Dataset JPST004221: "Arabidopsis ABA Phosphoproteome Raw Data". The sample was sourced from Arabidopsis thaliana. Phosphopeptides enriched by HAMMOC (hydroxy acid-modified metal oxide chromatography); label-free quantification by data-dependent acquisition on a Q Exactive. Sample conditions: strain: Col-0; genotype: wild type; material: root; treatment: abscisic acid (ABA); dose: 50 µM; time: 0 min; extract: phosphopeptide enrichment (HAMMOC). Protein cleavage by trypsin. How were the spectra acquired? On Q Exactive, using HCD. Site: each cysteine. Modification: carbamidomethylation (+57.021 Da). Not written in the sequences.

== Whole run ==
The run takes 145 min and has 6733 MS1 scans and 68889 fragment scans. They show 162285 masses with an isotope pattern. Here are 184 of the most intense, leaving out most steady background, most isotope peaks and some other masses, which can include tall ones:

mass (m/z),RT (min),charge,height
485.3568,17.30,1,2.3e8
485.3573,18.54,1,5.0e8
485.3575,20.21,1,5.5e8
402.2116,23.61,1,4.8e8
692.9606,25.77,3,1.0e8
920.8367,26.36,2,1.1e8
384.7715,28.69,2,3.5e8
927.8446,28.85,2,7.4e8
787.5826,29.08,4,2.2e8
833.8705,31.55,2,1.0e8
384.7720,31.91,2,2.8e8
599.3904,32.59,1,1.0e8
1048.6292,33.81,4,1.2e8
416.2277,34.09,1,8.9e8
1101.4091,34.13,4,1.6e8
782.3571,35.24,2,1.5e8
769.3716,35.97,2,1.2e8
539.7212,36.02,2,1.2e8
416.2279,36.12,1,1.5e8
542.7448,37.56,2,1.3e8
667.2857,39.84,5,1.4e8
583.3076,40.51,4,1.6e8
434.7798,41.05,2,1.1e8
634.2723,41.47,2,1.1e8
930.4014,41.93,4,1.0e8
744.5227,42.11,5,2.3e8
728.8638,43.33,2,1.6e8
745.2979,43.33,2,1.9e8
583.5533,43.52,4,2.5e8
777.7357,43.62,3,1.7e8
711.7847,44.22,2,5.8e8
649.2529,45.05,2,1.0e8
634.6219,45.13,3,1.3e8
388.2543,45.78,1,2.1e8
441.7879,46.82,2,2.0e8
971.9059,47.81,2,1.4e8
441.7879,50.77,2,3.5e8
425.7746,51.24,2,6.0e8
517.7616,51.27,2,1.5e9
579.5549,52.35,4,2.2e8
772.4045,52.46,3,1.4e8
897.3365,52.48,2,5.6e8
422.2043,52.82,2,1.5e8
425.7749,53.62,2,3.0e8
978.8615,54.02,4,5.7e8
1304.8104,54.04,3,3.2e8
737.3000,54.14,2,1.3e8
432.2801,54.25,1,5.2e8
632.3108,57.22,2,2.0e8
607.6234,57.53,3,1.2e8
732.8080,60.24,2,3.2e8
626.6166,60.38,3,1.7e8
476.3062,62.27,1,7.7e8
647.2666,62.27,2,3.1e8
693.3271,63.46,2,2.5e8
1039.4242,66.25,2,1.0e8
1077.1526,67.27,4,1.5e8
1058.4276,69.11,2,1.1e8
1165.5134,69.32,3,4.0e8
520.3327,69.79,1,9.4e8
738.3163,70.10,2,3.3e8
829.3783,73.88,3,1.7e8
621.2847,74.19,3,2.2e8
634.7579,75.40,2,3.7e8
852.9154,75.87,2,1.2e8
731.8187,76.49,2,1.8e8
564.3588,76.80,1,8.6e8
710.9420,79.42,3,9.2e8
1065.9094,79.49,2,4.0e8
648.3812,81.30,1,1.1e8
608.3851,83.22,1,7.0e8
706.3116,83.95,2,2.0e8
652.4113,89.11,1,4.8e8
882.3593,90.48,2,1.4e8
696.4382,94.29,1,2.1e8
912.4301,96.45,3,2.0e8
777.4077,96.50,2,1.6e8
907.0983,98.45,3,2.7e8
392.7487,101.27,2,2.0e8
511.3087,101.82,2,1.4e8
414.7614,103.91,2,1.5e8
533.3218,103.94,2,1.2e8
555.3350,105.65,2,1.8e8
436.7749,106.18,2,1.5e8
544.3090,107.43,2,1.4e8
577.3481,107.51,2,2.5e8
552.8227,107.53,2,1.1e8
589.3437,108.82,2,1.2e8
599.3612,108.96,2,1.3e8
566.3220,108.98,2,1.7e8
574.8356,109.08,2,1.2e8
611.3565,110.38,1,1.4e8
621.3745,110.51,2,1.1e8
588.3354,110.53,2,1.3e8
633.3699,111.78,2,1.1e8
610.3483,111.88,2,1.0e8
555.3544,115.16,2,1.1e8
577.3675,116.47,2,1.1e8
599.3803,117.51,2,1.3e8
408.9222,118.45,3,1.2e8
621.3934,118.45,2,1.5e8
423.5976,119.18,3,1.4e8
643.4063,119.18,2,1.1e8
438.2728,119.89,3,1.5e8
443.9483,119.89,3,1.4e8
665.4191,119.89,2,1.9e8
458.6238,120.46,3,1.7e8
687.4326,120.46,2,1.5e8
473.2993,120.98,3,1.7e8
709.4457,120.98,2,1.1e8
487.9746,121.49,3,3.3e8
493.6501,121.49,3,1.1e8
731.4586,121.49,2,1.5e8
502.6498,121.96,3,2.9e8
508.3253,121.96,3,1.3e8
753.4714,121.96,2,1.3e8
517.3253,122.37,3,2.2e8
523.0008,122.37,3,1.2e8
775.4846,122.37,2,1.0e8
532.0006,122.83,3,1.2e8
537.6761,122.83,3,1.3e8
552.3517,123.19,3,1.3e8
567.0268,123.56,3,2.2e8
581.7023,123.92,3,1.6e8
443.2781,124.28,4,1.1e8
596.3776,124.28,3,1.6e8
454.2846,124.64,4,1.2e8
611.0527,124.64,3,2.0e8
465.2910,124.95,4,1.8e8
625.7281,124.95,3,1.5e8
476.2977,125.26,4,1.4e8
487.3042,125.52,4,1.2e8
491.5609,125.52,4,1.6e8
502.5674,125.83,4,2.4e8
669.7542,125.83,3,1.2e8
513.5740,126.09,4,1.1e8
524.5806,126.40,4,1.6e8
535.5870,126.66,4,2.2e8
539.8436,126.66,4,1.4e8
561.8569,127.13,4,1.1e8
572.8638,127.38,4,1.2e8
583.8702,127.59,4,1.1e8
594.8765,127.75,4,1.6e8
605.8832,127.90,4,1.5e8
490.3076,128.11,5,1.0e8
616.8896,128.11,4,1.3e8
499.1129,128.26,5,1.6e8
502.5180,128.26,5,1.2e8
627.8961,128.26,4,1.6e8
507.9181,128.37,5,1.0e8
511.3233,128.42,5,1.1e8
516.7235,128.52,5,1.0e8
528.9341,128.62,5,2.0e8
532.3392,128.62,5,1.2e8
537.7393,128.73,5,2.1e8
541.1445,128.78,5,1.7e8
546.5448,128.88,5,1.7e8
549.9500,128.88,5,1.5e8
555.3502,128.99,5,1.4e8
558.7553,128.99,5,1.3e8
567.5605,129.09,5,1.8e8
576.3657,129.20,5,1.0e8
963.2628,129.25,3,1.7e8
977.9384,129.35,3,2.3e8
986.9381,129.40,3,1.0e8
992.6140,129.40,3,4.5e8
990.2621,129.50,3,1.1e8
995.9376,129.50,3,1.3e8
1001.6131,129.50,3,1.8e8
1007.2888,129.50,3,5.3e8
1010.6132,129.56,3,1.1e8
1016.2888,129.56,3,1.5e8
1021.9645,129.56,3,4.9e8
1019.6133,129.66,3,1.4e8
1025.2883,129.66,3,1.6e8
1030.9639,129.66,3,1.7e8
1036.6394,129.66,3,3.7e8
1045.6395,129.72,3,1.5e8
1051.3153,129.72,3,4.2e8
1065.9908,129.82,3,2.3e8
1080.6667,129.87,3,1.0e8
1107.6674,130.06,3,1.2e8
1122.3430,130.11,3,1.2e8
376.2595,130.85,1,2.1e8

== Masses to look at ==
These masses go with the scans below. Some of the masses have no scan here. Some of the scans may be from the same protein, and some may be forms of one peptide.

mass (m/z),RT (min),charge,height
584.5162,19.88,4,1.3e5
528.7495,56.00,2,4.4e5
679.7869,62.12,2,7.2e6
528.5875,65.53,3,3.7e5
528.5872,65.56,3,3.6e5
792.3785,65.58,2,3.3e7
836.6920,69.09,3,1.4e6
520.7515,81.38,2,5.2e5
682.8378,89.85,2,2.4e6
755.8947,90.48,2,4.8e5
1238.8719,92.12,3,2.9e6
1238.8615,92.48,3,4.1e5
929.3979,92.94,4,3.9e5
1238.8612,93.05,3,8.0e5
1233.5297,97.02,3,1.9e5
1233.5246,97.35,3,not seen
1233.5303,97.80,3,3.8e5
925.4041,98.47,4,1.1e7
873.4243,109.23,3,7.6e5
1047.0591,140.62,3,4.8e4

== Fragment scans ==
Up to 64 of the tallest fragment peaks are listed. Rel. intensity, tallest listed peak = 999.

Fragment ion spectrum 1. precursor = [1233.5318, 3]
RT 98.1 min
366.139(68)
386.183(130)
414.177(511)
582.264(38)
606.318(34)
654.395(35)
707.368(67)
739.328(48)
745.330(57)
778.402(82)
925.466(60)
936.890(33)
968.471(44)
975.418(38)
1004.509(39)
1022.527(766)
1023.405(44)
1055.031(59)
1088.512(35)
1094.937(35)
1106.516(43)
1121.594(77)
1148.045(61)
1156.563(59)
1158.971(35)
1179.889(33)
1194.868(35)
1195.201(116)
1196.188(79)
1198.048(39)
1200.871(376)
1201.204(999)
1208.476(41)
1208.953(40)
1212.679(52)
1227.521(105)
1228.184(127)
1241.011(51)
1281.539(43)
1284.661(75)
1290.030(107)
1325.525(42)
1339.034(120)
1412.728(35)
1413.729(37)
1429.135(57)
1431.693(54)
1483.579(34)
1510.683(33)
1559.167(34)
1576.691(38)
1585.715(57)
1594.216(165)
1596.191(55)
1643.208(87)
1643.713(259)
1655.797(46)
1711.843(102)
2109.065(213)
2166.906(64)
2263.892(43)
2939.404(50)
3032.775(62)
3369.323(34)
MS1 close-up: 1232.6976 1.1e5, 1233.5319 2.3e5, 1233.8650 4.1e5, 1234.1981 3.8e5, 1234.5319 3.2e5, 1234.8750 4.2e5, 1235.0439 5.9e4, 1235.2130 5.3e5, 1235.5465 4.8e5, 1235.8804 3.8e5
Annotation: 386.183 is a3; 414.177 is b3; 582.264 is b5; 606.318 is y6; 707.368 is y7; 745.330 is b6; 778.402 is y8; 925.466 is y9; 968.471 is y19 2+; 975.418 is b8; 1004.509 is y10-H2O; 1022.527 is y10; 1088.512 is y23-H3PO4 2+; 1094.937 is b22-H3PO4 2+; 1121.594 is y11; 1158.971 is b23-H3PO4 2+; 1200.871 is parent-H3PO4 3+; 1201.204 is parent-H3PO4 3+ isotope; 1227.521 is parent-H2O 3+; 1284.661 is y12; 1290.030 is b25-H3PO4 2+; 1339.034 is b25 2+; 1412.728 is y13; 1413.729 is y13 isotope; 1559.167 is y30 2+; 1594.216 is y32-H3PO4 2+; 1643.208 is y32 2+; 1643.713 is y32 2+ isotope; 1711.843 is y17
Proposed peptide: (+42.01)-AYHPAYTETMSMGGGS(+79.97)SHGGGQQYVPFATSSGSLR
Certainty: tentative
Alternatives: (+42.01)-AYHPAYTETMS(+79.97)MGGGSSHGGGQQYVPFATSSGSLR (speculative); (+42.01)-AYHPAYTETMSMGGGSS(+79.97)HGGGQQYVPFATSSGSLR (speculative); (+42.01)-AYHPAYTET(+79.97)MSMGGGSSHGGGQQYVPFATSSGSLR (speculative)
The peaks do not settle the modification site.

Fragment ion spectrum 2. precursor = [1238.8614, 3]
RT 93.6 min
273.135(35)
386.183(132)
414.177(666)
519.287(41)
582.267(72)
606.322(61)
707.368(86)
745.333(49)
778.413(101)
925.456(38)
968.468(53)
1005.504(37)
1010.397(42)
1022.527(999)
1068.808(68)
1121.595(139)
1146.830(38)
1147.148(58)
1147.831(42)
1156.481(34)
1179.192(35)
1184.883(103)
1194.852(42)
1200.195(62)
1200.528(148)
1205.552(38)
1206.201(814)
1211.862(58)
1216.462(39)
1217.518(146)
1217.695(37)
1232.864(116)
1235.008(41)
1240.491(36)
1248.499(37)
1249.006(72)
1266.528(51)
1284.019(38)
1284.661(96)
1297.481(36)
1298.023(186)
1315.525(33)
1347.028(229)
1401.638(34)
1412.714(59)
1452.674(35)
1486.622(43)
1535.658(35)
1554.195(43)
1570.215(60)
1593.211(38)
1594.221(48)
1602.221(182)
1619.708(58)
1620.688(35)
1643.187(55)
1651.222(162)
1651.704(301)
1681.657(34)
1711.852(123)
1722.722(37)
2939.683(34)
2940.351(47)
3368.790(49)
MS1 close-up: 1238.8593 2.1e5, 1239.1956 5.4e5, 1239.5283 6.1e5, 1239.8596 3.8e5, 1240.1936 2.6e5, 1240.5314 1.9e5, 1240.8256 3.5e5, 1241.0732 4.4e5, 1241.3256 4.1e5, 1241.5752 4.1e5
Annotation: 386.183 is a3; 414.177 is b3; 519.287 is y5; 582.267 is b5; 606.322 is y6; 707.368 is y7; 745.333 is b6; 778.413 is y8; 968.468 is y19 2+; 1005.504 is y10-NH3; 1010.397 is b20-H3PO4 2+; 1022.527 is y10; 1121.595 is y11; 1205.552 is y25-H3PO4 2+; 1206.201 is parent-H3PO4 3+; 1232.864 is parent-H2O 3+; 1248.499 is b24-H3PO4 2+; 1249.006 is b24-H3PO4 2+ isotope; 1284.661 is y12; 1297.481 is b24 2+; 1298.023 is b25-H3PO4 2+; 1347.028 is b25 2+; 1412.714 is y13; 1602.221 is y32-H3PO4 2+; 1681.657 is b16-H3PO4; 1711.852 is y17
Proposed peptide: (+42.01)-AYHPAYTETMS(+79.97)M(+15.99)GGGSSHGGGQQYVPFATSSGSLR
Certainty: tentative
Alternatives: (+42.01)-AYHPAYTETM(+15.99)S(+79.97)MGGGSSHGGGQQYVPFATSSGSLR (speculative); (+42.01)-AYHPAYTETM(+15.99)SMGGGS(+79.97)SHGGGQQYVPFATSSGSLR (speculative); (+42.01)-AYHPAYTET(+79.97)M(+15.99)SMGGGSSHGGGQQYVPFATSSGSLR (speculative)
The peaks do not settle the modification site.

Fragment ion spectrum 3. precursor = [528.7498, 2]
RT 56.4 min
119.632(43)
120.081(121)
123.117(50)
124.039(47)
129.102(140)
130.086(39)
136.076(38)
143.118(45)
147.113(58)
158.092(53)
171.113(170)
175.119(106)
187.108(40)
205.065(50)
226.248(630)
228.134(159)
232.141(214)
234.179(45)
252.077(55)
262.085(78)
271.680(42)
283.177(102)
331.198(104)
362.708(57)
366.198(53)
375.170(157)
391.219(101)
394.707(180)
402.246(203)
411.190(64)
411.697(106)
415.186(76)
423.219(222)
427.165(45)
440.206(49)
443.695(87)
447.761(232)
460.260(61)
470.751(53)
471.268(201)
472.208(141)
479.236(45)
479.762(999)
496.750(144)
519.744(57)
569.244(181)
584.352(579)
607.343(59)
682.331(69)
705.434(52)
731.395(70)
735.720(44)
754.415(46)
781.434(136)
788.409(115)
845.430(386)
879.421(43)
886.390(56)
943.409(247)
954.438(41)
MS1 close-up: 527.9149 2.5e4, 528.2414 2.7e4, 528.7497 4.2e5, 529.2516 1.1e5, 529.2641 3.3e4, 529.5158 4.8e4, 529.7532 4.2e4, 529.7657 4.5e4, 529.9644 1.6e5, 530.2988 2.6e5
Annotation: 143.118 is a2; 158.092 is y1-NH3; 171.113 is b2; 175.119 is y1; 205.065 is int GM(+15.99); 228.134 is b3; 232.141 is y2; 262.085 is int GGM(+15.99); 366.198 is y7-H3PO4 2+; 375.170 is b4; 394.707 is y8-H3PO4 2+; 402.246 is y4; 411.697 is y8-CH4SO 2+; 415.186 is y7 2+; 423.219 is y9-H3PO4 2+; 440.206 is y9-CH4SO 2+; 443.695 is y8 2+; 471.268 is y5-H3PO4; 472.208 is y9 2+; 479.762 is parent-H3PO4 2+; 496.750 is parent-CH4SO 2+; 519.744 is parent-H2O 2+; 569.244 is y5; 584.352 is y6-H3PO4; 682.331 is y6; 788.409 is y8-H3PO4; 845.430 is y9-H3PO4; 886.390 is y8; 943.409 is y9
Proposed peptide: LGGM(+15.99)LS(+79.97)GLGR
Certainty: firm
Alternatives: none found

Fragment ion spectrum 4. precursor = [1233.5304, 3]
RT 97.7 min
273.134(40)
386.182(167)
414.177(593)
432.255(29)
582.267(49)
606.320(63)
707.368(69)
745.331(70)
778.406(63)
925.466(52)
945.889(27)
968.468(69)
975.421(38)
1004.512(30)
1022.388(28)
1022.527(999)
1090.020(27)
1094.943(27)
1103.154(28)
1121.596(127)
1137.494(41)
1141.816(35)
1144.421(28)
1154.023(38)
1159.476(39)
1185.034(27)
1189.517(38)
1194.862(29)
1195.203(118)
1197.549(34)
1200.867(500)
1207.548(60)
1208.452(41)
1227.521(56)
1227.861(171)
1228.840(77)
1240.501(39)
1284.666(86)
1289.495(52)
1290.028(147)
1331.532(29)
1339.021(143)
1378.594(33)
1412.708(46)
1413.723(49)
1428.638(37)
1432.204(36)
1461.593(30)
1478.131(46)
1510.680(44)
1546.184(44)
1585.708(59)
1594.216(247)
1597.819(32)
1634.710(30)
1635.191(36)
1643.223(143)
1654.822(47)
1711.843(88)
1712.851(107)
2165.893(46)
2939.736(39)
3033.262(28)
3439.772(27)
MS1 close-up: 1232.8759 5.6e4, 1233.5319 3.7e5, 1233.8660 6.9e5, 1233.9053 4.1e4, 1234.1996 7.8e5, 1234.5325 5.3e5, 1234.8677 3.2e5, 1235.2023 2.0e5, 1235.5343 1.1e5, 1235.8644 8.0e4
Annotation: 386.182 is a3; 414.177 is b3; 432.255 is y4; 582.267 is b5; 606.320 is y6; 707.368 is y7; 745.331 is b6; 778.406 is y8; 925.466 is y9; 968.468 is y19 2+; 975.421 is b8; 1004.512 is y10-H2O; 1022.527 is y10; 1094.943 is b22-H3PO4 2+; 1121.596 is y11; 1137.494 is y23 2+; 1154.023 is y24-H3PO4 2+; 1197.549 is y25-H3PO4 2+; 1200.867 is parent-H3PO4 3+; 1227.521 is parent-H2O 3+; 1227.861 is parent-NH3 3+; 1240.501 is b24-H3PO4 2+; 1284.666 is y12; 1289.495 is b24 2+; 1290.028 is b25-H3PO4 2+; 1339.021 is b25 2+; 1412.708 is y13; 1413.723 is y13 isotope; 1428.638 is y29-H3PO4 2+; 1594.216 is y32-H3PO4 2+; 1654.822 is y16; 1711.843 is y17; 1712.851 is y17 isotope
Proposed peptide: (+42.01)-AYHPAYTETMSMGGGS(+79.97)SHGGGQQYVPFATSSGSLR
Certainty: fair
Alternatives: (+42.01)-AYHPAYTETMSMGGGSS(+79.97)HGGGQQYVPFATSSGSLR (speculative); (+42.01)-AYHPAYTETMS(+79.97)MGGGSSHGGGQQYVPFATSSGSLR (speculative)
The peaks do not settle the modification site.

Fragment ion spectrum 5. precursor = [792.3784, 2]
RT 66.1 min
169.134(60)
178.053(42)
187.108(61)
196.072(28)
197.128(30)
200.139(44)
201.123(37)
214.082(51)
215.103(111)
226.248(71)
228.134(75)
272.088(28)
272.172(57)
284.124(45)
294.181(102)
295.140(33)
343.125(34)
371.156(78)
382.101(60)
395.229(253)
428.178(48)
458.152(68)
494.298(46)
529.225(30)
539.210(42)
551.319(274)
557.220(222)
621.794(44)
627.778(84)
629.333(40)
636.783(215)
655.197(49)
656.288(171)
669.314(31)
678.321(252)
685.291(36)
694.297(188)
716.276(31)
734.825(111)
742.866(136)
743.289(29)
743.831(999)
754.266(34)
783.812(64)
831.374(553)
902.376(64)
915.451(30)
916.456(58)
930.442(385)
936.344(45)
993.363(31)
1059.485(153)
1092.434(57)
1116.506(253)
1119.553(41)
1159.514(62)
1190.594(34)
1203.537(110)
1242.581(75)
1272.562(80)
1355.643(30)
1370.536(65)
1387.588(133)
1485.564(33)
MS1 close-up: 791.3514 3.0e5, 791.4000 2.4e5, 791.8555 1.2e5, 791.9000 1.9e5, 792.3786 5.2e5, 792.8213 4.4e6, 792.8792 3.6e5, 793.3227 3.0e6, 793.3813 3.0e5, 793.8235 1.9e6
Annotation: 201.123 is a2; 272.172 is y2; 629.333 is y12-H3PO4 2+; 669.314 is y12-H2O 2+; 678.321 is y12 2+; 716.276 is y5; 902.376 is y7; 1159.514 is y10; 1355.643 is y12
Proposed peptide: EVPVGTVSVYNS(+79.97)PR
Certainty: fair
Alternatives: EVPVGTVSVY(+79.97)NSPR (speculative)
The peaks do not settle the modification site.

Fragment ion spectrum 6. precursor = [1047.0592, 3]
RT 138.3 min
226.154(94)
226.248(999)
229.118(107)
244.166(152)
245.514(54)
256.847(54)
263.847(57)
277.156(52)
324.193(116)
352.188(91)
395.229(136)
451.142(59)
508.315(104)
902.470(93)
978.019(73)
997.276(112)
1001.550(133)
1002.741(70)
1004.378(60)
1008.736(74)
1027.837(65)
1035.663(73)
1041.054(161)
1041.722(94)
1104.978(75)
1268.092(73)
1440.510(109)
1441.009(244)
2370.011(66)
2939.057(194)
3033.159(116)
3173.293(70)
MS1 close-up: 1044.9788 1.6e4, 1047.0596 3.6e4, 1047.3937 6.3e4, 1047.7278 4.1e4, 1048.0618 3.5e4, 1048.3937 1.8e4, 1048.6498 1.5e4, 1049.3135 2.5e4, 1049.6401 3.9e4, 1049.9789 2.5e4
Annotation: no ion series assigned
Proposed peptide: no peptide assigned

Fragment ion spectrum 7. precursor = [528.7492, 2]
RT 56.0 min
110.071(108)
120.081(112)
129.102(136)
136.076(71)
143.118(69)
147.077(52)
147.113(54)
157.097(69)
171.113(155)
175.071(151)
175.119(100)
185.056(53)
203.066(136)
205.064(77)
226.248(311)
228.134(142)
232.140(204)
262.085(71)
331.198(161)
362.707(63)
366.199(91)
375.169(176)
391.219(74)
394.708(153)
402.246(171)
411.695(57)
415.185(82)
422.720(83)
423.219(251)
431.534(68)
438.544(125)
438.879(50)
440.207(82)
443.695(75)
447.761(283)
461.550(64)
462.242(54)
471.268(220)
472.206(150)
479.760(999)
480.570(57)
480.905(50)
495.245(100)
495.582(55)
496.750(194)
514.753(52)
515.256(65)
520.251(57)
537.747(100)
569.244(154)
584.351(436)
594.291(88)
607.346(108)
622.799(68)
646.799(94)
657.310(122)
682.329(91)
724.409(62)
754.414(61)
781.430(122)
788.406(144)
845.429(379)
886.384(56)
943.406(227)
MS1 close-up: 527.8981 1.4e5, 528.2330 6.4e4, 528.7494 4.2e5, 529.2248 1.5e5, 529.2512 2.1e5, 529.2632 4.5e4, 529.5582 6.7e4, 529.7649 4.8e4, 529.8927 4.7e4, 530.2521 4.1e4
The same precursor as scan 3 and at about the same time. Shared peaks include scan 3's y4, y5, y6, y7 2+, y8, y8 2+, y9 and y9 2+.
Annotation: 143.118 is a2; 171.113 is b2; 175.119 is y1; 205.064 is int GM(+15.99); 228.134 is b3; 232.140 is y2; 262.085 is int GGM(+15.99); 366.199 is y7-H3PO4 2+; 375.169 is b4; 394.708 is y8-H3PO4 2+; 402.246 is y4; 411.695 is y8-CH4SO 2+; 415.185 is y7 2+; 423.219 is y9-H3PO4 2+; 440.207 is y9-CH4SO 2+; 443.695 is y8 2+; 471.268 is y5-H3PO4; 472.206 is y9 2+; 479.760 is parent-H3PO4 2+; 496.750 is parent-CH4SO 2+; 569.244 is y5; 584.351 is y6-H3PO4; 682.329 is y6; 788.406 is y8-H3PO4; 845.429 is y9-H3PO4; 886.384 is y8; 943.406 is y9
Proposed peptide: LGGM(+15.99)LS(+79.97)GLGR
Certainty: firm
Alternatives: none found

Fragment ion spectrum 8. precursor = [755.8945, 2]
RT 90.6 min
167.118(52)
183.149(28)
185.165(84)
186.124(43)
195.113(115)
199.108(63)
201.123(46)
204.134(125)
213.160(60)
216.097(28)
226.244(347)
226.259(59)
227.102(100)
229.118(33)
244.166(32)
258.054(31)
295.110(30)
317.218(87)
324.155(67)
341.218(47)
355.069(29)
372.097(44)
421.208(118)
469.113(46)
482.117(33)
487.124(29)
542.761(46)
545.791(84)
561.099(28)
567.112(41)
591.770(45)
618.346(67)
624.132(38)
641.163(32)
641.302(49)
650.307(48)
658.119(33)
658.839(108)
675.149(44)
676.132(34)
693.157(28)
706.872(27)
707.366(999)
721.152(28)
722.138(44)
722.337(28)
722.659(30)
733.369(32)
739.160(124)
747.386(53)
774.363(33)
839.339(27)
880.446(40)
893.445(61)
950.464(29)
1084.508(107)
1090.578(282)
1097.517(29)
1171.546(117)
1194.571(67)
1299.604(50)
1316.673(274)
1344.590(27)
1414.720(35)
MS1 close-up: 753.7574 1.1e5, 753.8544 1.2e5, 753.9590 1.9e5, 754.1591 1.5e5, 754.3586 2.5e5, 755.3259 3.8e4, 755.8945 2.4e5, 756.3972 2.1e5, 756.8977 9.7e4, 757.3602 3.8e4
Annotation: 167.118 is a2; 186.124 is y2-H2O; 195.113 is b2; 199.108 is int PE-CO; 204.134 is y2; 227.102 is int PE; 317.218 is y3; 324.155 is int PPE; 421.208 is b4; 545.791 is y10 2+; 618.346 is y6; 658.839 is y12 2+; 707.366 is y13 2+; 733.369 is y7; 747.386 is parent-NH3 2+; 880.446 is y8; 893.445 is b8; 1090.578 is y10; 1194.571 is b11; 1316.673 is y12
Proposed peptide: PPPEPLFDATELGK
Certainty: firm
Alternatives: none found

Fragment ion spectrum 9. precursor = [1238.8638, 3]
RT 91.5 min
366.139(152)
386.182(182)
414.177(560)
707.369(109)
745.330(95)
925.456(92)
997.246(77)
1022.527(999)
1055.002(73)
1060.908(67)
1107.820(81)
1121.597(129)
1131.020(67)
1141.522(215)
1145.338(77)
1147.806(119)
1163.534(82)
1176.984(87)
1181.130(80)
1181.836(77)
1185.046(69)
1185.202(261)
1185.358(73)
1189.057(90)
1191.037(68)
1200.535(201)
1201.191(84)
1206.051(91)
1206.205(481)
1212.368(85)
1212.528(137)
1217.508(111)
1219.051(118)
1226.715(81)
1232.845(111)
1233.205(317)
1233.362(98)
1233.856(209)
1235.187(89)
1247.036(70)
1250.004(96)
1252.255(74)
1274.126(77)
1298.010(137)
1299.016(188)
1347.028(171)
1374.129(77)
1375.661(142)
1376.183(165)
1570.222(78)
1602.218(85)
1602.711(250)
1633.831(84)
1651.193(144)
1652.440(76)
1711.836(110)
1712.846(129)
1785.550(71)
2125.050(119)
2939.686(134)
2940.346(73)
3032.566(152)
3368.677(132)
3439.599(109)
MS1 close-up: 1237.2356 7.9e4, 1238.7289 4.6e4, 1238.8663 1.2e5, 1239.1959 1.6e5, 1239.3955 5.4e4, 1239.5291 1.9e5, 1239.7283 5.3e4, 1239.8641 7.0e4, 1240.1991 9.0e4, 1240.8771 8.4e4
Annotation: 386.182 is a3; 414.177 is b3; 707.369 is y7; 745.330 is b6; 1022.527 is y10; 1121.597 is y11; 1206.205 is parent-H3PO4 3+; 1232.845 is parent-H2O 3+; 1347.028 is b25 2+; 1602.218 is y32-H3PO4 2+; 1602.711 is y32-H3PO4 2+ isotope; 1651.193 is y32 2+; 1711.836 is y17; 1712.846 is y17 isotope
Proposed peptide: (+42.01)-AYHPAYTETM(+15.99)S(+79.97)MGGGSSHGGGQQYVPFATSSGSLR
Certainty: speculative
Alternatives: (+42.01)-AYHPAYT(+79.97)ETM(+15.99)SMGGGSSHGGGQQYVPFATSSGSLR (speculative); (+42.01)-AYHPAYTETM(+15.99)SMGGGS(+79.97)SHGGGQQYVPFATSSGSLR (speculative); (+42.01)-AYHPAYTETM(+15.99)SMGGGSS(+79.97)HGGGQQYVPFATSSGSLR (speculative)
The peaks do not settle the modification site.

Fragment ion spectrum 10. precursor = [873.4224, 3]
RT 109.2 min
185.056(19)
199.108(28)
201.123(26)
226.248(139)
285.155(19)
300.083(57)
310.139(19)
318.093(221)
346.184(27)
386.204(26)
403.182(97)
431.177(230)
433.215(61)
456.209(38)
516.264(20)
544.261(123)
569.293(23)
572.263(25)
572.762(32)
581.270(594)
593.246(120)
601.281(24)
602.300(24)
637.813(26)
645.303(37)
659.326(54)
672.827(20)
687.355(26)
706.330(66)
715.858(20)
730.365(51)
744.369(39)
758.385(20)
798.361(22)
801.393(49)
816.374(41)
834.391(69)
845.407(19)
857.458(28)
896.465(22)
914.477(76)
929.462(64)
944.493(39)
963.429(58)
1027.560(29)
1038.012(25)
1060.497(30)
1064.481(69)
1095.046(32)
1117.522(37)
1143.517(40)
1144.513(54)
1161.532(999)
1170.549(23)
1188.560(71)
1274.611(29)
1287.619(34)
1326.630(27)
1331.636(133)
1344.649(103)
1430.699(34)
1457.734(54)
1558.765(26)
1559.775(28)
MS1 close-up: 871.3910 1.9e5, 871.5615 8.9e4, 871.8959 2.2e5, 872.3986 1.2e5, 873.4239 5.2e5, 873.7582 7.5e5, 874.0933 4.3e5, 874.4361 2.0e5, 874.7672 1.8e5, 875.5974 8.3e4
Annotation: 185.056 is b2-H2O; 199.108 is int PT; 285.155 is int GAVG; 300.083 is b3-H2O; 318.093 is b3; 346.184 is y3; 386.204 is int IGSQ; 403.182 is a4; 431.177 is b4; 433.215 is y4; 456.209 is int PTEQ; 516.264 is a5; 544.261 is b5; 569.293 is int PTEQL; 572.263 is y10-H2O 2+; 572.762 is y10-NH3 2+; 581.270 is y10 2+; 593.246 is y5; 601.281 is b6; 637.813 is y11 2+; 706.330 is y6; 715.858 is y13 2+; 798.361 is b8-H2O; 816.374 is b8; 834.391 is y7; 845.407 is y16 2+; 929.462 is b9; 963.429 is y8; 1038.012 is y20 2+; 1060.497 is b10; 1064.481 is y9; 1117.522 is b11; 1143.517 is y10-H2O; 1144.513 is y10-NH3; 1161.532 is y10; 1170.549 is b12-H2O; 1188.560 is b12; 1274.611 is y11; 1287.619 is b13; 1326.630 is b14-H2O; 1331.636 is y12; 1344.649 is b14; 1430.699 is y13; 1457.734 is b15; 1558.765 is y15; 1559.775 is y15 isotope
Proposed peptide: DSDIIGSQIMGAVGIPTEQLCSGNR
Certainty: firm
Alternatives: none found

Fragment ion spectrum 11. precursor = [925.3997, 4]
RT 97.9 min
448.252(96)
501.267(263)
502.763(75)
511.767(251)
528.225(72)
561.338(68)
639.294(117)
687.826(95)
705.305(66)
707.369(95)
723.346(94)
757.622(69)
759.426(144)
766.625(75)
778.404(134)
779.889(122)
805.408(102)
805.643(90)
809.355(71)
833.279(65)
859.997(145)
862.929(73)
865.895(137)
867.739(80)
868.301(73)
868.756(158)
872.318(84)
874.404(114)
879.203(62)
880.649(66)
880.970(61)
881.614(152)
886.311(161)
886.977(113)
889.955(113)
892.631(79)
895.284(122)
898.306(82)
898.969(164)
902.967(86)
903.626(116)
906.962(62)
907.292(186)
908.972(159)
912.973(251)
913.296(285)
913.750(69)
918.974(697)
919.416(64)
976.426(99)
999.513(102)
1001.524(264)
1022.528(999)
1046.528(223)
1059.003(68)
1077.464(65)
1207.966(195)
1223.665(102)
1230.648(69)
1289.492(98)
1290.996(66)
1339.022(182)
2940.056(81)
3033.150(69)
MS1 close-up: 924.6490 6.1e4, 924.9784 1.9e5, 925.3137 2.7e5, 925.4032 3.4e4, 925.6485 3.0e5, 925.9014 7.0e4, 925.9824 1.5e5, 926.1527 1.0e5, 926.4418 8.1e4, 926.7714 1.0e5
Annotation: 502.763 is y10-H2O 2+; 511.767 is y10 2+; 707.369 is y7; 778.404 is y8; 805.643 is b23 3+; 859.997 is b24 3+; 1022.528 is y10; 1207.966 is b23 2+; 1289.492 is b24 2+; 1339.022 is b25 2+
Proposed peptide: (+42.01)-AYHPAY(+79.97)TETMSMGGGSSHGGGQQYVPFATSSGSLR
Certainty: tentative
Alternatives: (+42.01)-AY(+79.97)HPAYTETMSMGGGSSHGGGQQYVPFATSSGSLR (speculative)
The peaks do not settle the modification site.

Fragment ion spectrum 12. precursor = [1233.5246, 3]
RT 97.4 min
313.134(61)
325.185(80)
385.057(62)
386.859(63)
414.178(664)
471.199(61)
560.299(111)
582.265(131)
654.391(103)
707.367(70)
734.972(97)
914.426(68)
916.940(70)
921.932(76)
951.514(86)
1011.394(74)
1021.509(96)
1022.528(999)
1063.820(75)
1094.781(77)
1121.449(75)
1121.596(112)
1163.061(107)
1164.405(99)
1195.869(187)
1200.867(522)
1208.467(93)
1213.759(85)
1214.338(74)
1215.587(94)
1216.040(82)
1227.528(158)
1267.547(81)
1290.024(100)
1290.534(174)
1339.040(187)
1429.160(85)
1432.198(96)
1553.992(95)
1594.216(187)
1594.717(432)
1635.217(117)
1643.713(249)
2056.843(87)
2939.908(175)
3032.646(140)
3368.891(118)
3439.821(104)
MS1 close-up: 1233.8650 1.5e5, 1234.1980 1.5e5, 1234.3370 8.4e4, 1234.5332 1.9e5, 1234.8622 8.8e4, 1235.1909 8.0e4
Annotation: 414.178 is b3; 582.265 is b5; 707.367 is y7; 1022.528 is y10; 1121.596 is y11; 1200.867 is parent-H3PO4 3+; 1227.528 is parent-H2O 3+; 1339.040 is b25 2+; 1594.216 is y32-H3PO4 2+; 1594.717 is y32-H3PO4 2+ isotope
Proposed peptide: (+42.01)-AYHPAYTETMS(+79.97)MGGGSSHGGGQQYVPFATSSGSLR
Certainty: speculative
Alternatives: (+42.01)-AYHPAYTETMSMGGGSS(+79.97)HGGGQQYVPFATSSGSLR (speculative); (+42.01)-AYHPAYT(+79.97)ETMSMGGGSSHGGGQQYVPFATSSGSLR (speculative); (+42.01)-AYHPAYTETMSMGGGS(+79.97)SHGGGQQYVPFATSSGSLR (speculative)
The peaks do not settle the modification site.

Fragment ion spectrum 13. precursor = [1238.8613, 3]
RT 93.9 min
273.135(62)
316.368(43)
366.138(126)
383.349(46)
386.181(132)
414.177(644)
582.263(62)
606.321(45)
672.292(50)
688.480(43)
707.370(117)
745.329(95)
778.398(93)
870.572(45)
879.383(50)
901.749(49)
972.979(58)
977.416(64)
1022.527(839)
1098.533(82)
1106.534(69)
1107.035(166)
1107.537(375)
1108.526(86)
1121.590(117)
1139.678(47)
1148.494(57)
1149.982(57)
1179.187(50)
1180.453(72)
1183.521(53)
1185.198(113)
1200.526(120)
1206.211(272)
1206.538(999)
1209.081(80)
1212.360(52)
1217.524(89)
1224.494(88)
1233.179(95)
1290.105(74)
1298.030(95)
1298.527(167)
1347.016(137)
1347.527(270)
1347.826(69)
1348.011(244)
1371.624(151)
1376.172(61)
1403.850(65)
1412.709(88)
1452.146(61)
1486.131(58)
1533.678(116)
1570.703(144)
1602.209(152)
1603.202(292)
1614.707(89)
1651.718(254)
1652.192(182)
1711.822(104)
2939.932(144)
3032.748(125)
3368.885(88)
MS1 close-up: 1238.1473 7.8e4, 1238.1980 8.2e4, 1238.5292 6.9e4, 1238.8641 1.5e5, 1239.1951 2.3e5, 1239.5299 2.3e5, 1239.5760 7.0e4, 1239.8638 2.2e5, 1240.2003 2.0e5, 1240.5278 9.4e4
Annotation: 386.181 is a3; 414.177 is b3; 582.263 is b5; 606.321 is y6; 707.370 is y7; 745.329 is b6; 778.398 is y8; 1022.527 is y10; 1121.590 is y11; 1206.211 is parent-H3PO4 3+; 1206.538 is y25 2+; 1217.524 is parent-CH4SO 3+; 1233.179 is parent-NH3 3+; 1298.030 is b25-H3PO4 2+; 1298.527 is b25-H3PO4 2+ isotope; 1347.016 is b25 2+; 1347.527 is b25 2+ isotope; 1412.709 is y13; 1602.209 is y32-H3PO4 2+; 1711.822 is y17
Proposed peptide: (+42.01)-AYHPAYT(+79.97)ETM(+15.99)SMGGGSSHGGGQQYVPFATSSGSLR
Certainty: speculative
Alternatives: (+42.01)-AYHPAYTET(+79.97)M(+15.99)SMGGGSSHGGGQQYVPFATSSGSLR (speculative); (+42.01)-AYHPAYTETM(+15.99)S(+79.97)MGGGSSHGGGQQYVPFATSSGSLR (speculative); (+42.01)-AYHPAYTETM(+15.99)SMGGGSS(+79.97)HGGGQQYVPFATSSGSLR (speculative)
The peaks do not settle the modification site.

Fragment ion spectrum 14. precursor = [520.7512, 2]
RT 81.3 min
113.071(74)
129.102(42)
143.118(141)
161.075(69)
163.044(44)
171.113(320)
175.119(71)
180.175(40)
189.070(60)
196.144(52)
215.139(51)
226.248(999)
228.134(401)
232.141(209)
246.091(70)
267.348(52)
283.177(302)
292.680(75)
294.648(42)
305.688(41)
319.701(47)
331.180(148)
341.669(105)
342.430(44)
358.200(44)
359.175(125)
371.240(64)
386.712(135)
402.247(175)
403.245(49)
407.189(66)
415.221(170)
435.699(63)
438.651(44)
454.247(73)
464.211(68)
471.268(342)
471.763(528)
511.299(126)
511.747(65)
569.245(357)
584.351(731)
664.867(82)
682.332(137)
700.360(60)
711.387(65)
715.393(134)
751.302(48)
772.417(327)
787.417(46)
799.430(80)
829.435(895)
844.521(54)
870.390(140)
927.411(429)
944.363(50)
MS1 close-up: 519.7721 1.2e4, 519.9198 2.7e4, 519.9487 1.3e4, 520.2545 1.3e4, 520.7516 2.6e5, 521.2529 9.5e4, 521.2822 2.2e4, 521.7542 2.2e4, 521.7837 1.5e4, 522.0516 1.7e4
Compared with scan 7, this peptide measures about 16.00 Da lighter. Shared peaks include that scan's b2, b3, y1, y2, y4, y5 and y6. Shifted by that mass, divided by the ion's charge: scan 7's b4 to 359.175, y7 2+ to 407.189, y8 to 870.390, y8 2+ to 435.699, y9 to 927.411.
Annotation: 143.118 is a2; 161.075 is int GM-CO; 171.113 is b2; 175.119 is y1; 189.070 is int GM; 228.134 is b3; 232.141 is y2; 246.091 is int GGM; 292.680 is y6-H3PO4 2+; 331.180 is a4; 341.669 is y6 2+; 358.200 is y7-H3PO4 2+; 359.175 is b4; 386.712 is y8-H3PO4 2+; 402.247 is y4; 407.189 is y7 2+; 415.221 is y9-H3PO4 2+; 435.699 is y8 2+; 454.247 is b5-H2O; 464.211 is y9 2+; 471.268 is y5-H3PO4; 471.763 is parent-H3PO4 2+; 511.747 is parent-H2O 2+; 569.245 is y5; 584.351 is y6-H3PO4; 682.332 is y6; 711.387 is b8-H3PO4; 715.393 is y7-H3PO4; 772.417 is y8-H3PO4; 829.435 is y9-H3PO4; 870.390 is y8; 927.411 is y9
Proposed peptide: LGGMLS(+79.97)GLGR
Certainty: firm
Alternatives: none found

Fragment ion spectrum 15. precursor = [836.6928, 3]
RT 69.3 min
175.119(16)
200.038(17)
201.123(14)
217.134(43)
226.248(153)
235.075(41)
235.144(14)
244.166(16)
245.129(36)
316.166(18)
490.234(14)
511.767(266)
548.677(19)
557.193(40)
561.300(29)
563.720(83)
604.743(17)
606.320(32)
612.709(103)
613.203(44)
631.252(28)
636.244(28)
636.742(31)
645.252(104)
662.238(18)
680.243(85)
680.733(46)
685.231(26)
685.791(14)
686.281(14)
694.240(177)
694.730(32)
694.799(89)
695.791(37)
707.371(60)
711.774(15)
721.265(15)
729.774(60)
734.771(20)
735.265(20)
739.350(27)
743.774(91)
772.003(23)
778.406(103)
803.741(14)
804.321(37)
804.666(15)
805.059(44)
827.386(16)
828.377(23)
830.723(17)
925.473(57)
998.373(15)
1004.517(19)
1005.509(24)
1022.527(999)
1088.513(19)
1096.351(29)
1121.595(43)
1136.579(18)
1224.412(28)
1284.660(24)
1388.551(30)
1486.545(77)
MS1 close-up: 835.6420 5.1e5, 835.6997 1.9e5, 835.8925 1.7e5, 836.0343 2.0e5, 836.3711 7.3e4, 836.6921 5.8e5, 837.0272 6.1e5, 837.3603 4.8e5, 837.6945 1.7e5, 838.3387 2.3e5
Annotation: 175.119 is y1; 201.123 is int SL; 217.134 is int PF-CO; 235.075 is b2; 245.129 is int PF; 316.166 is int PFA; 511.767 is y10 2+; 548.677 is b12 2+; 561.300 is y11 2+; 563.720 is b13-H3PO4 2+; 606.320 is y6; 612.709 is b13 2+; 645.252 is b14-H3PO4 2+; 685.231 is b14-H2O 2+; 694.240 is b14 2+; 707.371 is y7; 734.771 is b15-H2O 2+; 735.265 is b15-NH3 2+; 743.774 is b15 2+; 778.406 is y8; 925.473 is y9; 998.373 is b12-H3PO4; 1004.517 is y10-H2O; 1005.509 is y10-NH3; 1022.527 is y10; 1088.513 is y23-H3PO4 2+; 1096.351 is b12; 1121.595 is y11; 1224.412 is b13; 1284.660 is y12; 1486.545 is b15
Proposed peptide: SM(+15.99)GGGS(+79.97)SHGGGQQYVPFATSSGSLR
Certainty: tentative
Alternatives: SM(+15.99)GGGSS(+79.97)HGGGQQYVPFATSSGSLR (tentative)
The peaks do not settle the modification site.

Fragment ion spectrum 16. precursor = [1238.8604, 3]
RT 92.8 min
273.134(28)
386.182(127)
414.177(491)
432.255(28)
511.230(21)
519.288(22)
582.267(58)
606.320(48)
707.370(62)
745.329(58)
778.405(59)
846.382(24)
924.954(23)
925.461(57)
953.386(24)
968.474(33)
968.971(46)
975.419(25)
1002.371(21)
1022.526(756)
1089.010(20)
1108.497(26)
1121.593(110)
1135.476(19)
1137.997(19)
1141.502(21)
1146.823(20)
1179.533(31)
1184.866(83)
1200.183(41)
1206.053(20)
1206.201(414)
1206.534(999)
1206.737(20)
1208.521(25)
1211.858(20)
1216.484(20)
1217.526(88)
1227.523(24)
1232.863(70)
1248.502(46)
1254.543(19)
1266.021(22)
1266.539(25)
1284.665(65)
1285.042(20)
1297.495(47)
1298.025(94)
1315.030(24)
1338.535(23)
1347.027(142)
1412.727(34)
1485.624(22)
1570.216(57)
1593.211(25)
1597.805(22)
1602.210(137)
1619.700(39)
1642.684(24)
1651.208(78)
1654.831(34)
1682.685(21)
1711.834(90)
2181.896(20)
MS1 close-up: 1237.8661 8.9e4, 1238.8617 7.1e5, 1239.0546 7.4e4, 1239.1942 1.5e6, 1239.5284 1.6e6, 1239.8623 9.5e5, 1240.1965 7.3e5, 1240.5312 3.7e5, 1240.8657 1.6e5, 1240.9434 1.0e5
Annotation: 386.182 is a3; 414.177 is b3; 432.255 is y4; 511.230 is b4; 519.288 is y5; 582.267 is b5; 606.320 is y6; 707.370 is y7; 745.329 is b6; 778.405 is y8; 846.382 is b7; 924.954 is y18 2+; 925.461 is y9; 953.386 is b18-H3PO4 2+; 968.474 is y19 2+; 968.971 is y19 2+ isotope; 975.419 is b8; 1002.371 is b18 2+; 1022.526 is y10; 1089.010 is y23-NH3 2+; 1121.593 is y11; 1146.823 is y33 3+; 1206.201 is parent-H3PO4 3+; 1206.534 is parent-H3PO4 3+ isotope; 1217.526 is parent-CH4SO 3+; 1232.863 is parent-H2O 3+; 1248.502 is b24-H3PO4 2+; 1254.543 is y25 2+; 1284.665 is y12; 1297.495 is b24 2+; 1298.025 is b25-H3PO4 2+; 1347.027 is b25 2+; 1412.727 is y13; 1485.624 is y29 2+; 1597.805 is y15; 1602.210 is y32-H3PO4 2+; 1642.684 is y32-NH3 2+; 1651.208 is y32 2+; 1654.831 is y16; 1711.834 is y17
Proposed peptide: (+42.01)-AYHPAYTETMS(+79.97)M(+15.99)GGGSSHGGGQQYVPFATSSGSLR
Certainty: speculative
Alternatives: (+42.01)-AYHPAYTETMSM(+15.99)GGGS(+79.97)SHGGGQQYVPFATSSGSLR (speculative); (+42.01)-AYHPAYTETM(+15.99)SMGGGS(+79.97)SHGGGQQYVPFATSSGSLR (speculative); (+42.01)-AYHPAYTET(+79.97)MSM(+15.99)GGGSSHGGGQQYVPFATSSGSLR (speculative)
The peaks do not settle the modification site.

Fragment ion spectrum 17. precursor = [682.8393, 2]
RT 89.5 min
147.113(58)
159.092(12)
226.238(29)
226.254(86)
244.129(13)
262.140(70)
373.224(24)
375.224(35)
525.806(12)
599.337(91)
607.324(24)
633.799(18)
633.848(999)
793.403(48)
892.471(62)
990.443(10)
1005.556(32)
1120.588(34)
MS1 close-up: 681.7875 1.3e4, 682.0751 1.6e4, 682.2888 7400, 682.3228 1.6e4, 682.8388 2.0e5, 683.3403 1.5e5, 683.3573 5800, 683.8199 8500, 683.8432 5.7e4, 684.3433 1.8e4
Annotation: 147.113 is y1; 244.129 is y2-H2O; 262.140 is y2; 375.224 is y3; 990.443 is b10
Proposed peptide: EVVDANGSFAIDK
Certainty: fair
Alternatives: none found

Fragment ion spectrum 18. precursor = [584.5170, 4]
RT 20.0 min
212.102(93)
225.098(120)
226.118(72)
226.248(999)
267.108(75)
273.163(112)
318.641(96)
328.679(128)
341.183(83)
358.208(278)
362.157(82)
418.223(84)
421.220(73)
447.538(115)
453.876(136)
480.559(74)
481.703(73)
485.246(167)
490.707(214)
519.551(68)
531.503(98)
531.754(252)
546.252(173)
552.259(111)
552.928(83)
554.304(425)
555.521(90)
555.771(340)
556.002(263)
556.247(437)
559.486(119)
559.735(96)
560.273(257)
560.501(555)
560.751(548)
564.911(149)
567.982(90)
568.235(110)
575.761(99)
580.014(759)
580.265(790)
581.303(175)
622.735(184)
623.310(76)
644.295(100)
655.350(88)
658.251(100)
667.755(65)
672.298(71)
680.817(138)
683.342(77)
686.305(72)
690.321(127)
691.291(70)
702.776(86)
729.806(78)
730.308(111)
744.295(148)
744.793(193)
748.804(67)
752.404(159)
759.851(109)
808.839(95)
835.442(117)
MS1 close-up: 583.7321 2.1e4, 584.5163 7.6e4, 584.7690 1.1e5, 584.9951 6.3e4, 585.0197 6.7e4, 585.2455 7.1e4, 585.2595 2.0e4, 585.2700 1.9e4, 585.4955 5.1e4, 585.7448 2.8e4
Annotation: no ion series assigned
Proposed peptide: unidentified

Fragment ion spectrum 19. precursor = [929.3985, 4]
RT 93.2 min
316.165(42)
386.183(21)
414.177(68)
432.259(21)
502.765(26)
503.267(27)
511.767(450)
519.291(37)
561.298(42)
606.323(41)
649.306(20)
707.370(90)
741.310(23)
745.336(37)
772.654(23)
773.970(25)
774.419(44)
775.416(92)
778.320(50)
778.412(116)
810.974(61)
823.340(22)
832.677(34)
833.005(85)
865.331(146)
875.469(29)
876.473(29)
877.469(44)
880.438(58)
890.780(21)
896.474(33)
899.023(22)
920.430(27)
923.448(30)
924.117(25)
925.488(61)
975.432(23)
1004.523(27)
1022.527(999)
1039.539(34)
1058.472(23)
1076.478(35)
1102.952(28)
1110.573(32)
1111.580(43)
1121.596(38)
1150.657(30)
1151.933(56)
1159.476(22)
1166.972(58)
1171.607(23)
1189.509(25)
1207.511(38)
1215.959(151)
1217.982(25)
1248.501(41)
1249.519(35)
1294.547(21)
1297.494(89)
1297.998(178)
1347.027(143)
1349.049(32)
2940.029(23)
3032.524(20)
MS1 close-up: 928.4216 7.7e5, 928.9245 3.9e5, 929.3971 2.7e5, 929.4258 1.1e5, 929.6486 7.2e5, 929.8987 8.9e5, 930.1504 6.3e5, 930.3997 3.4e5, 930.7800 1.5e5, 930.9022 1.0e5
Annotation: 316.165 is int PFA; 386.183 is a3; 414.177 is b3; 432.259 is y4; 502.765 is y10-H2O 2+; 503.267 is y10-H2O 2+ isotope; 511.767 is y10 2+; 519.291 is y5; 561.298 is y11 2+; 606.323 is y6; 707.370 is y7; 745.336 is b6; 778.320 is b14 2+; 778.412 is y8; 810.974 is b23 3+; 865.331 is b24 3+; 925.488 is y9; 975.432 is b8; 1004.523 is y10-H2O; 1022.527 is y10; 1058.472 is b9-H2O; 1076.478 is b9; 1102.952 is b22-H3PO4 2+; 1121.596 is y11; 1151.933 is b22 2+; 1166.972 is b23-H3PO4 2+; 1189.509 is b10-H2O; 1207.511 is b10; 1215.959 is b23 2+; 1248.501 is b24-H3PO4 2+; 1294.547 is b11; 1297.494 is b24 2+; 1297.998 is b24 2+ isotope; 1347.027 is b25 2+
Proposed peptide: (+42.01)-AYHPAYTETMSM(+15.99)GGGSS(+79.97)HGGGQQYVPFATSSGSLR
Certainty: tentative
Alternatives: (+42.01)-AYHPAYTETMSM(+15.99)GGGS(+79.97)SHGGGQQYVPFATSSGSLR (tentative)
The peaks do not settle the modification site.

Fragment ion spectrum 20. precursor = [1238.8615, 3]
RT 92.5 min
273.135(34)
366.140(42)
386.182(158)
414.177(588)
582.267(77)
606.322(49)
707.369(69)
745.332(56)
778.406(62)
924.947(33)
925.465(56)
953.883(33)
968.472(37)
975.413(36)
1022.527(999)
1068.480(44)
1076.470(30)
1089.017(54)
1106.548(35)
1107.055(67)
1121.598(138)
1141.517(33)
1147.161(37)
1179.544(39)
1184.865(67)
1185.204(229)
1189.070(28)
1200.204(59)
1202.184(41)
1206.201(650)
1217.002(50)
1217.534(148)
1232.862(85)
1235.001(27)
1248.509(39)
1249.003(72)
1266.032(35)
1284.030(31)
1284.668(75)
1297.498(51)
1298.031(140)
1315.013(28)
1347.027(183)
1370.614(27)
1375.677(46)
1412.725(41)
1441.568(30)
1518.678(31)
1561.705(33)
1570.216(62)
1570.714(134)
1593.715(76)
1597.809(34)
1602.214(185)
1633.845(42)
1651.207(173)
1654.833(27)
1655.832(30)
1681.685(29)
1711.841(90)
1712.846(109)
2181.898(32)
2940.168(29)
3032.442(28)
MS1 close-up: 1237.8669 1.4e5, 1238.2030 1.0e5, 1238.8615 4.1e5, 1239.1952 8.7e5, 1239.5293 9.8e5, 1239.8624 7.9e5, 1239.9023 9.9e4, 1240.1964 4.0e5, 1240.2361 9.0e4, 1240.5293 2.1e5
Annotation: 386.182 is a3; 414.177 is b3; 582.267 is b5; 606.322 is y6; 707.369 is y7; 745.332 is b6; 778.406 is y8; 924.947 is y18 2+; 925.465 is y9; 968.472 is y19 2+; 975.413 is b8; 1022.527 is y10; 1076.470 is b9; 1121.598 is y11; 1206.201 is parent-H3PO4 3+; 1217.534 is parent-CH4SO 3+; 1232.862 is parent-H2O 3+; 1248.509 is b24-H3PO4 2+; 1249.003 is b24-H3PO4 2+ isotope; 1284.668 is y12; 1297.498 is b24 2+; 1298.031 is b25-H3PO4 2+; 1347.027 is b25 2+; 1412.725 is y13; 1441.568 is b12; 1597.809 is y15; 1602.214 is y32-H3PO4 2+; 1651.207 is y32 2+; 1654.833 is y16; 1655.832 is y16 isotope; 1711.841 is y17; 1712.846 is y17 isotope
Proposed peptide: (+42.01)-AYHPAYTETM(+15.99)SMGGGS(+79.97)SHGGGQQYVPFATSSGSLR
Certainty: tentative
Alternatives: (+42.01)-AYHPAYTETMSM(+15.99)GGGS(+79.97)SHGGGQQYVPFATSSGSLR (speculative); (+42.01)-AYHPAYTETM(+15.99)S(+79.97)MGGGSSHGGGQQYVPFATSSGSLR (speculative)
The peaks do not settle the modification site.

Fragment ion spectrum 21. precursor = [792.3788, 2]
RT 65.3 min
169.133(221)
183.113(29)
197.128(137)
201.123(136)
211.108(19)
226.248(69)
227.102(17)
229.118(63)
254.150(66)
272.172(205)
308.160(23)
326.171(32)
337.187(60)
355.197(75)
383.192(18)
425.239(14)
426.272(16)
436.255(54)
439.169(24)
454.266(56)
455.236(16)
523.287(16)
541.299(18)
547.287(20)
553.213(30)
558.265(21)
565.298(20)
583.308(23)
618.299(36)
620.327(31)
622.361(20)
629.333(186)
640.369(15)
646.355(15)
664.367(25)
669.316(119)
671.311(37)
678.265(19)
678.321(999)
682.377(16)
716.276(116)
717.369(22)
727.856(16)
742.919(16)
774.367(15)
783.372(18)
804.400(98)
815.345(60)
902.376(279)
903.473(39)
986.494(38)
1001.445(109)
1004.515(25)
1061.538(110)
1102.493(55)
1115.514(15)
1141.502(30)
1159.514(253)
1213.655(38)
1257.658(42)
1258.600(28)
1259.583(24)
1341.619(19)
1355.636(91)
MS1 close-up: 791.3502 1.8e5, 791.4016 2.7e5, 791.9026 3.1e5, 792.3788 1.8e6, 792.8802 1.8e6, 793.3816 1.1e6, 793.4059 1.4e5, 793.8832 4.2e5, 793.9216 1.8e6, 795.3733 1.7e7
Annotation: 169.133 is int VP-CO; 197.128 is int VP; 201.123 is a2; 211.108 is b2-H2O; 229.118 is b2; 254.150 is int PVG; 272.172 is y2; 308.160 is b3-H2O; 326.171 is b3; 355.197 is int PVGT; 425.239 is b4; 439.169 is y3; 454.266 is int PVGTV; 455.236 is y4-H3PO4; 541.299 is int PVGTVS; 553.213 is y4; 565.298 is b6-H2O; 583.308 is b6; 618.299 is y5-H3PO4; 629.333 is y12-H3PO4 2+; 664.367 is b7-H2O; 669.316 is y12-H2O 2+; 678.321 is y12 2+; 682.377 is b7; 716.276 is y5; 717.369 is y6-H3PO4; 727.856 is y13 2+; 783.372 is parent-H2O 2+; 804.400 is y7-H3PO4; 815.345 is y6; 902.376 is y7; 903.473 is y8-H3PO4; 1001.445 is y8; 1004.515 is y9-H3PO4; 1061.538 is y10-H3PO4; 1102.493 is y9; 1141.502 is y10-H2O; 1159.514 is y10; 1257.658 is y12-H3PO4; 1355.636 is y12
Proposed peptide: EVPVGTVSVYNS(+79.97)PR
Certainty: firm
Alternatives: none found

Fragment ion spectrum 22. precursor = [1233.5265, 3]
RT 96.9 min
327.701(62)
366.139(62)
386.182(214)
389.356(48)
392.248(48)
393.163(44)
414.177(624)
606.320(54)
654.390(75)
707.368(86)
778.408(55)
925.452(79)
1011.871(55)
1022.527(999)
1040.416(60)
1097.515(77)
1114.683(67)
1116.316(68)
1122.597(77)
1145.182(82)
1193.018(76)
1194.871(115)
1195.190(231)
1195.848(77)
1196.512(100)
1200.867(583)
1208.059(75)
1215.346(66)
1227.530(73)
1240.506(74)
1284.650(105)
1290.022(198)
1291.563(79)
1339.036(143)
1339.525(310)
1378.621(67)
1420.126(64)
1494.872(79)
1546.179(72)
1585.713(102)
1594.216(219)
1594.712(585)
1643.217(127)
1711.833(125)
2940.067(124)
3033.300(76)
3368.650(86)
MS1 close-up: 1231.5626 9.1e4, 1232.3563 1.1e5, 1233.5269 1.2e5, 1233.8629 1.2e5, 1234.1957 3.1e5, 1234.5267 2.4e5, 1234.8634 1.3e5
Annotation: 386.182 is a3; 414.177 is b3; 606.320 is y6; 707.368 is y7; 778.408 is y8; 1022.527 is y10; 1097.515 is y23 2+; 1195.848 is y34 3+; 1200.867 is parent-H3PO4 3+; 1227.530 is parent-H2O 3+; 1240.506 is b24-H3PO4 2+; 1284.650 is y12; 1290.022 is b25-H3PO4 2+; 1339.036 is b25 2+; 1594.216 is y32-H3PO4 2+; 1594.712 is y32-H3PO4 2+ isotope; 1643.217 is y32 2+; 1711.833 is y17
Proposed peptide: (+42.01)-AYHPAYTETMS(+79.97)MGGGSSHGGGQQYVPFATSSGSLR
Certainty: speculative
Alternatives: (+42.01)-AYHPAYT(+79.97)ETMSMGGGSSHGGGQQYVPFATSSGSLR (speculative); (+42.01)-AYHPAYTET(+79.97)MSMGGGSSHGGGQQYVPFATSSGSLR (speculative)
The peaks do not settle the modification site.

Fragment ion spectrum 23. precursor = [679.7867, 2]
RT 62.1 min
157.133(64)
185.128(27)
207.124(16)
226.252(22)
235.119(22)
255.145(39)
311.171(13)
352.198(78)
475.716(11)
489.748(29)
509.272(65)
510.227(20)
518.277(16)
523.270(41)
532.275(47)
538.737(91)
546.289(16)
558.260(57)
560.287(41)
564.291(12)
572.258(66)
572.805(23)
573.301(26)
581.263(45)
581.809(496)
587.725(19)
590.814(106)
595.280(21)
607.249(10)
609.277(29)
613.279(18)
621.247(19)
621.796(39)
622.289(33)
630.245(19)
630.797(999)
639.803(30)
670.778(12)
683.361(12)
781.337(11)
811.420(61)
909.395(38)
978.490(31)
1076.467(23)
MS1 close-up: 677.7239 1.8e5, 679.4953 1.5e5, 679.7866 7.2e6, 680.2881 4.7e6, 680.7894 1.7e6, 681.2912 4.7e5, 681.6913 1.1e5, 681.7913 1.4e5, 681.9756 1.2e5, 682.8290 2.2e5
Annotation: 157.133 is a2; 185.128 is b2; 207.124 is int PH-CO; 235.119 is int PH; 255.145 is y2; 311.171 is b4-H3PO4; 352.198 is y3; 475.716 is y7 2+; 510.227 is y8-H3PO4 2+; 538.737 is y9-H3PO4 2+; 572.258 is b10-H3PO4 2+; 587.725 is y9 2+; 595.280 is y10-H3PO4 2+; 621.247 is b10 2+; 630.797 is parent-H3PO4 2+; 670.778 is parent-H2O 2+; 781.337 is b7-H3PO4; 909.395 is b8-H3PO4; 1076.467 is y9-H3PO4
Proposed peptide: ALGS(+79.97)FRS(+79.97)QPHV
Certainty: firm
Alternatives: none found

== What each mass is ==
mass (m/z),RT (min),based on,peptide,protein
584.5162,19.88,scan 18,unknown,-
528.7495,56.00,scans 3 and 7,LGGM(+15.99)LS(+79.97)GLGR,PLDGAMMA1
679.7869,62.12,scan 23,ALGS(+79.97)FRS(+79.97)QPHV,PIP2-5
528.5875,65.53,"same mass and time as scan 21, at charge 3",EVPVGTVSVYNS(+79.97)PR,PLDGAMMA1
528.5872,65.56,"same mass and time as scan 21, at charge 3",EVPVGTVSVYNS(+79.97)PR,PLDGAMMA1
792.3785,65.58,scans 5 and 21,EVPVGTVSVYNS(+79.97)PR,PLDGAMMA1
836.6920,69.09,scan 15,SM(+15.99)GGGS(+79.97)SHGGGQQYVPFATSSGSLR (site uncertain),PLDGAMMA1
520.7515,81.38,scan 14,LGGMLS(+79.97)GLGR,PLDGAMMA1
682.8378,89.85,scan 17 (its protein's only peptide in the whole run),EVVDANGSFAIDK (uncertain),"IAMT1, if the peptide is right (rests on one peptide)"
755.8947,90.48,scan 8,PPPEPLFDATELGK,PIP2-5
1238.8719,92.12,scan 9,(+42.01)-AYHPAYTETM(+15.99)S(+79.97)MGGGSSHGGGQQYVPFATSSGSLR (only a guess),"PLDGAMMA1, if the peptide is right"
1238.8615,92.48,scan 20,(+42.01)-AYHPAYTETM(+15.99)SMGGGS(+79.97)SHGGGQQYVPFATSSGSLR (site uncertain),PLDGAMMA1
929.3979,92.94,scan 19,(+42.01)-AYHPAYTETMSM(+15.99)GGGSS(+79.97)HGGGQQYVPFATSSGSLR (site uncertain),PLDGAMMA1
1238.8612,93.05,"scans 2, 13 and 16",(+42.01)-AYHPAYTETMS(+79.97)M(+15.99)GGGSSHGGGQQYVPFATSSGSLR (only a guess),"PLDGAMMA1, if the peptide is right"
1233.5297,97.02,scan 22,(+42.01)-AYHPAYTETMS(+79.97)MGGGSSHGGGQQYVPFATSSGSLR (site uncertain),PLDGAMMA1
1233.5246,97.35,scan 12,(+42.01)-AYHPAYTETMS(+79.97)MGGGSSHGGGQQYVPFATSSGSLR (only a guess),"PLDGAMMA1, if the peptide is right"
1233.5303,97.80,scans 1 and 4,(+42.01)-AYHPAYTETMSMGGGS(+79.97)SHGGGQQYVPFATSSGSLR (site uncertain),PLDGAMMA1
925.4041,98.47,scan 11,(+42.01)-AYHPAY(+79.97)TETMSMGGGSSHGGGQQYVPFATSSGSLR (only a guess),"PLDGAMMA1, if the peptide is right"
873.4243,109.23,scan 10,DSDIIGSQIMGAVGIPTEQLCSGNR,PLDGAMMA1
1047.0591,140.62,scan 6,unknown,-

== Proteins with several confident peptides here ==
- Scans 1, 3, 4, 5, 7, 10, 14, 15, 16, 19, 20, 21 and 22: 5 peptides of Phospholipase D gamma 1 (PLDGAMMA1, Q9T053). These scans cover residues 2-36, 64-73, 134-158 and 669-682 of its 858 residues. Scans 2, 9, 11, 12 and 13 may belong here too.
- Scans 8 and 23: 2 peptides of Probable aquaporin PIP2-5 (PIP2-5, Q9SV31). These scans cover residues 20-33 and 276-286 of its 286 residues.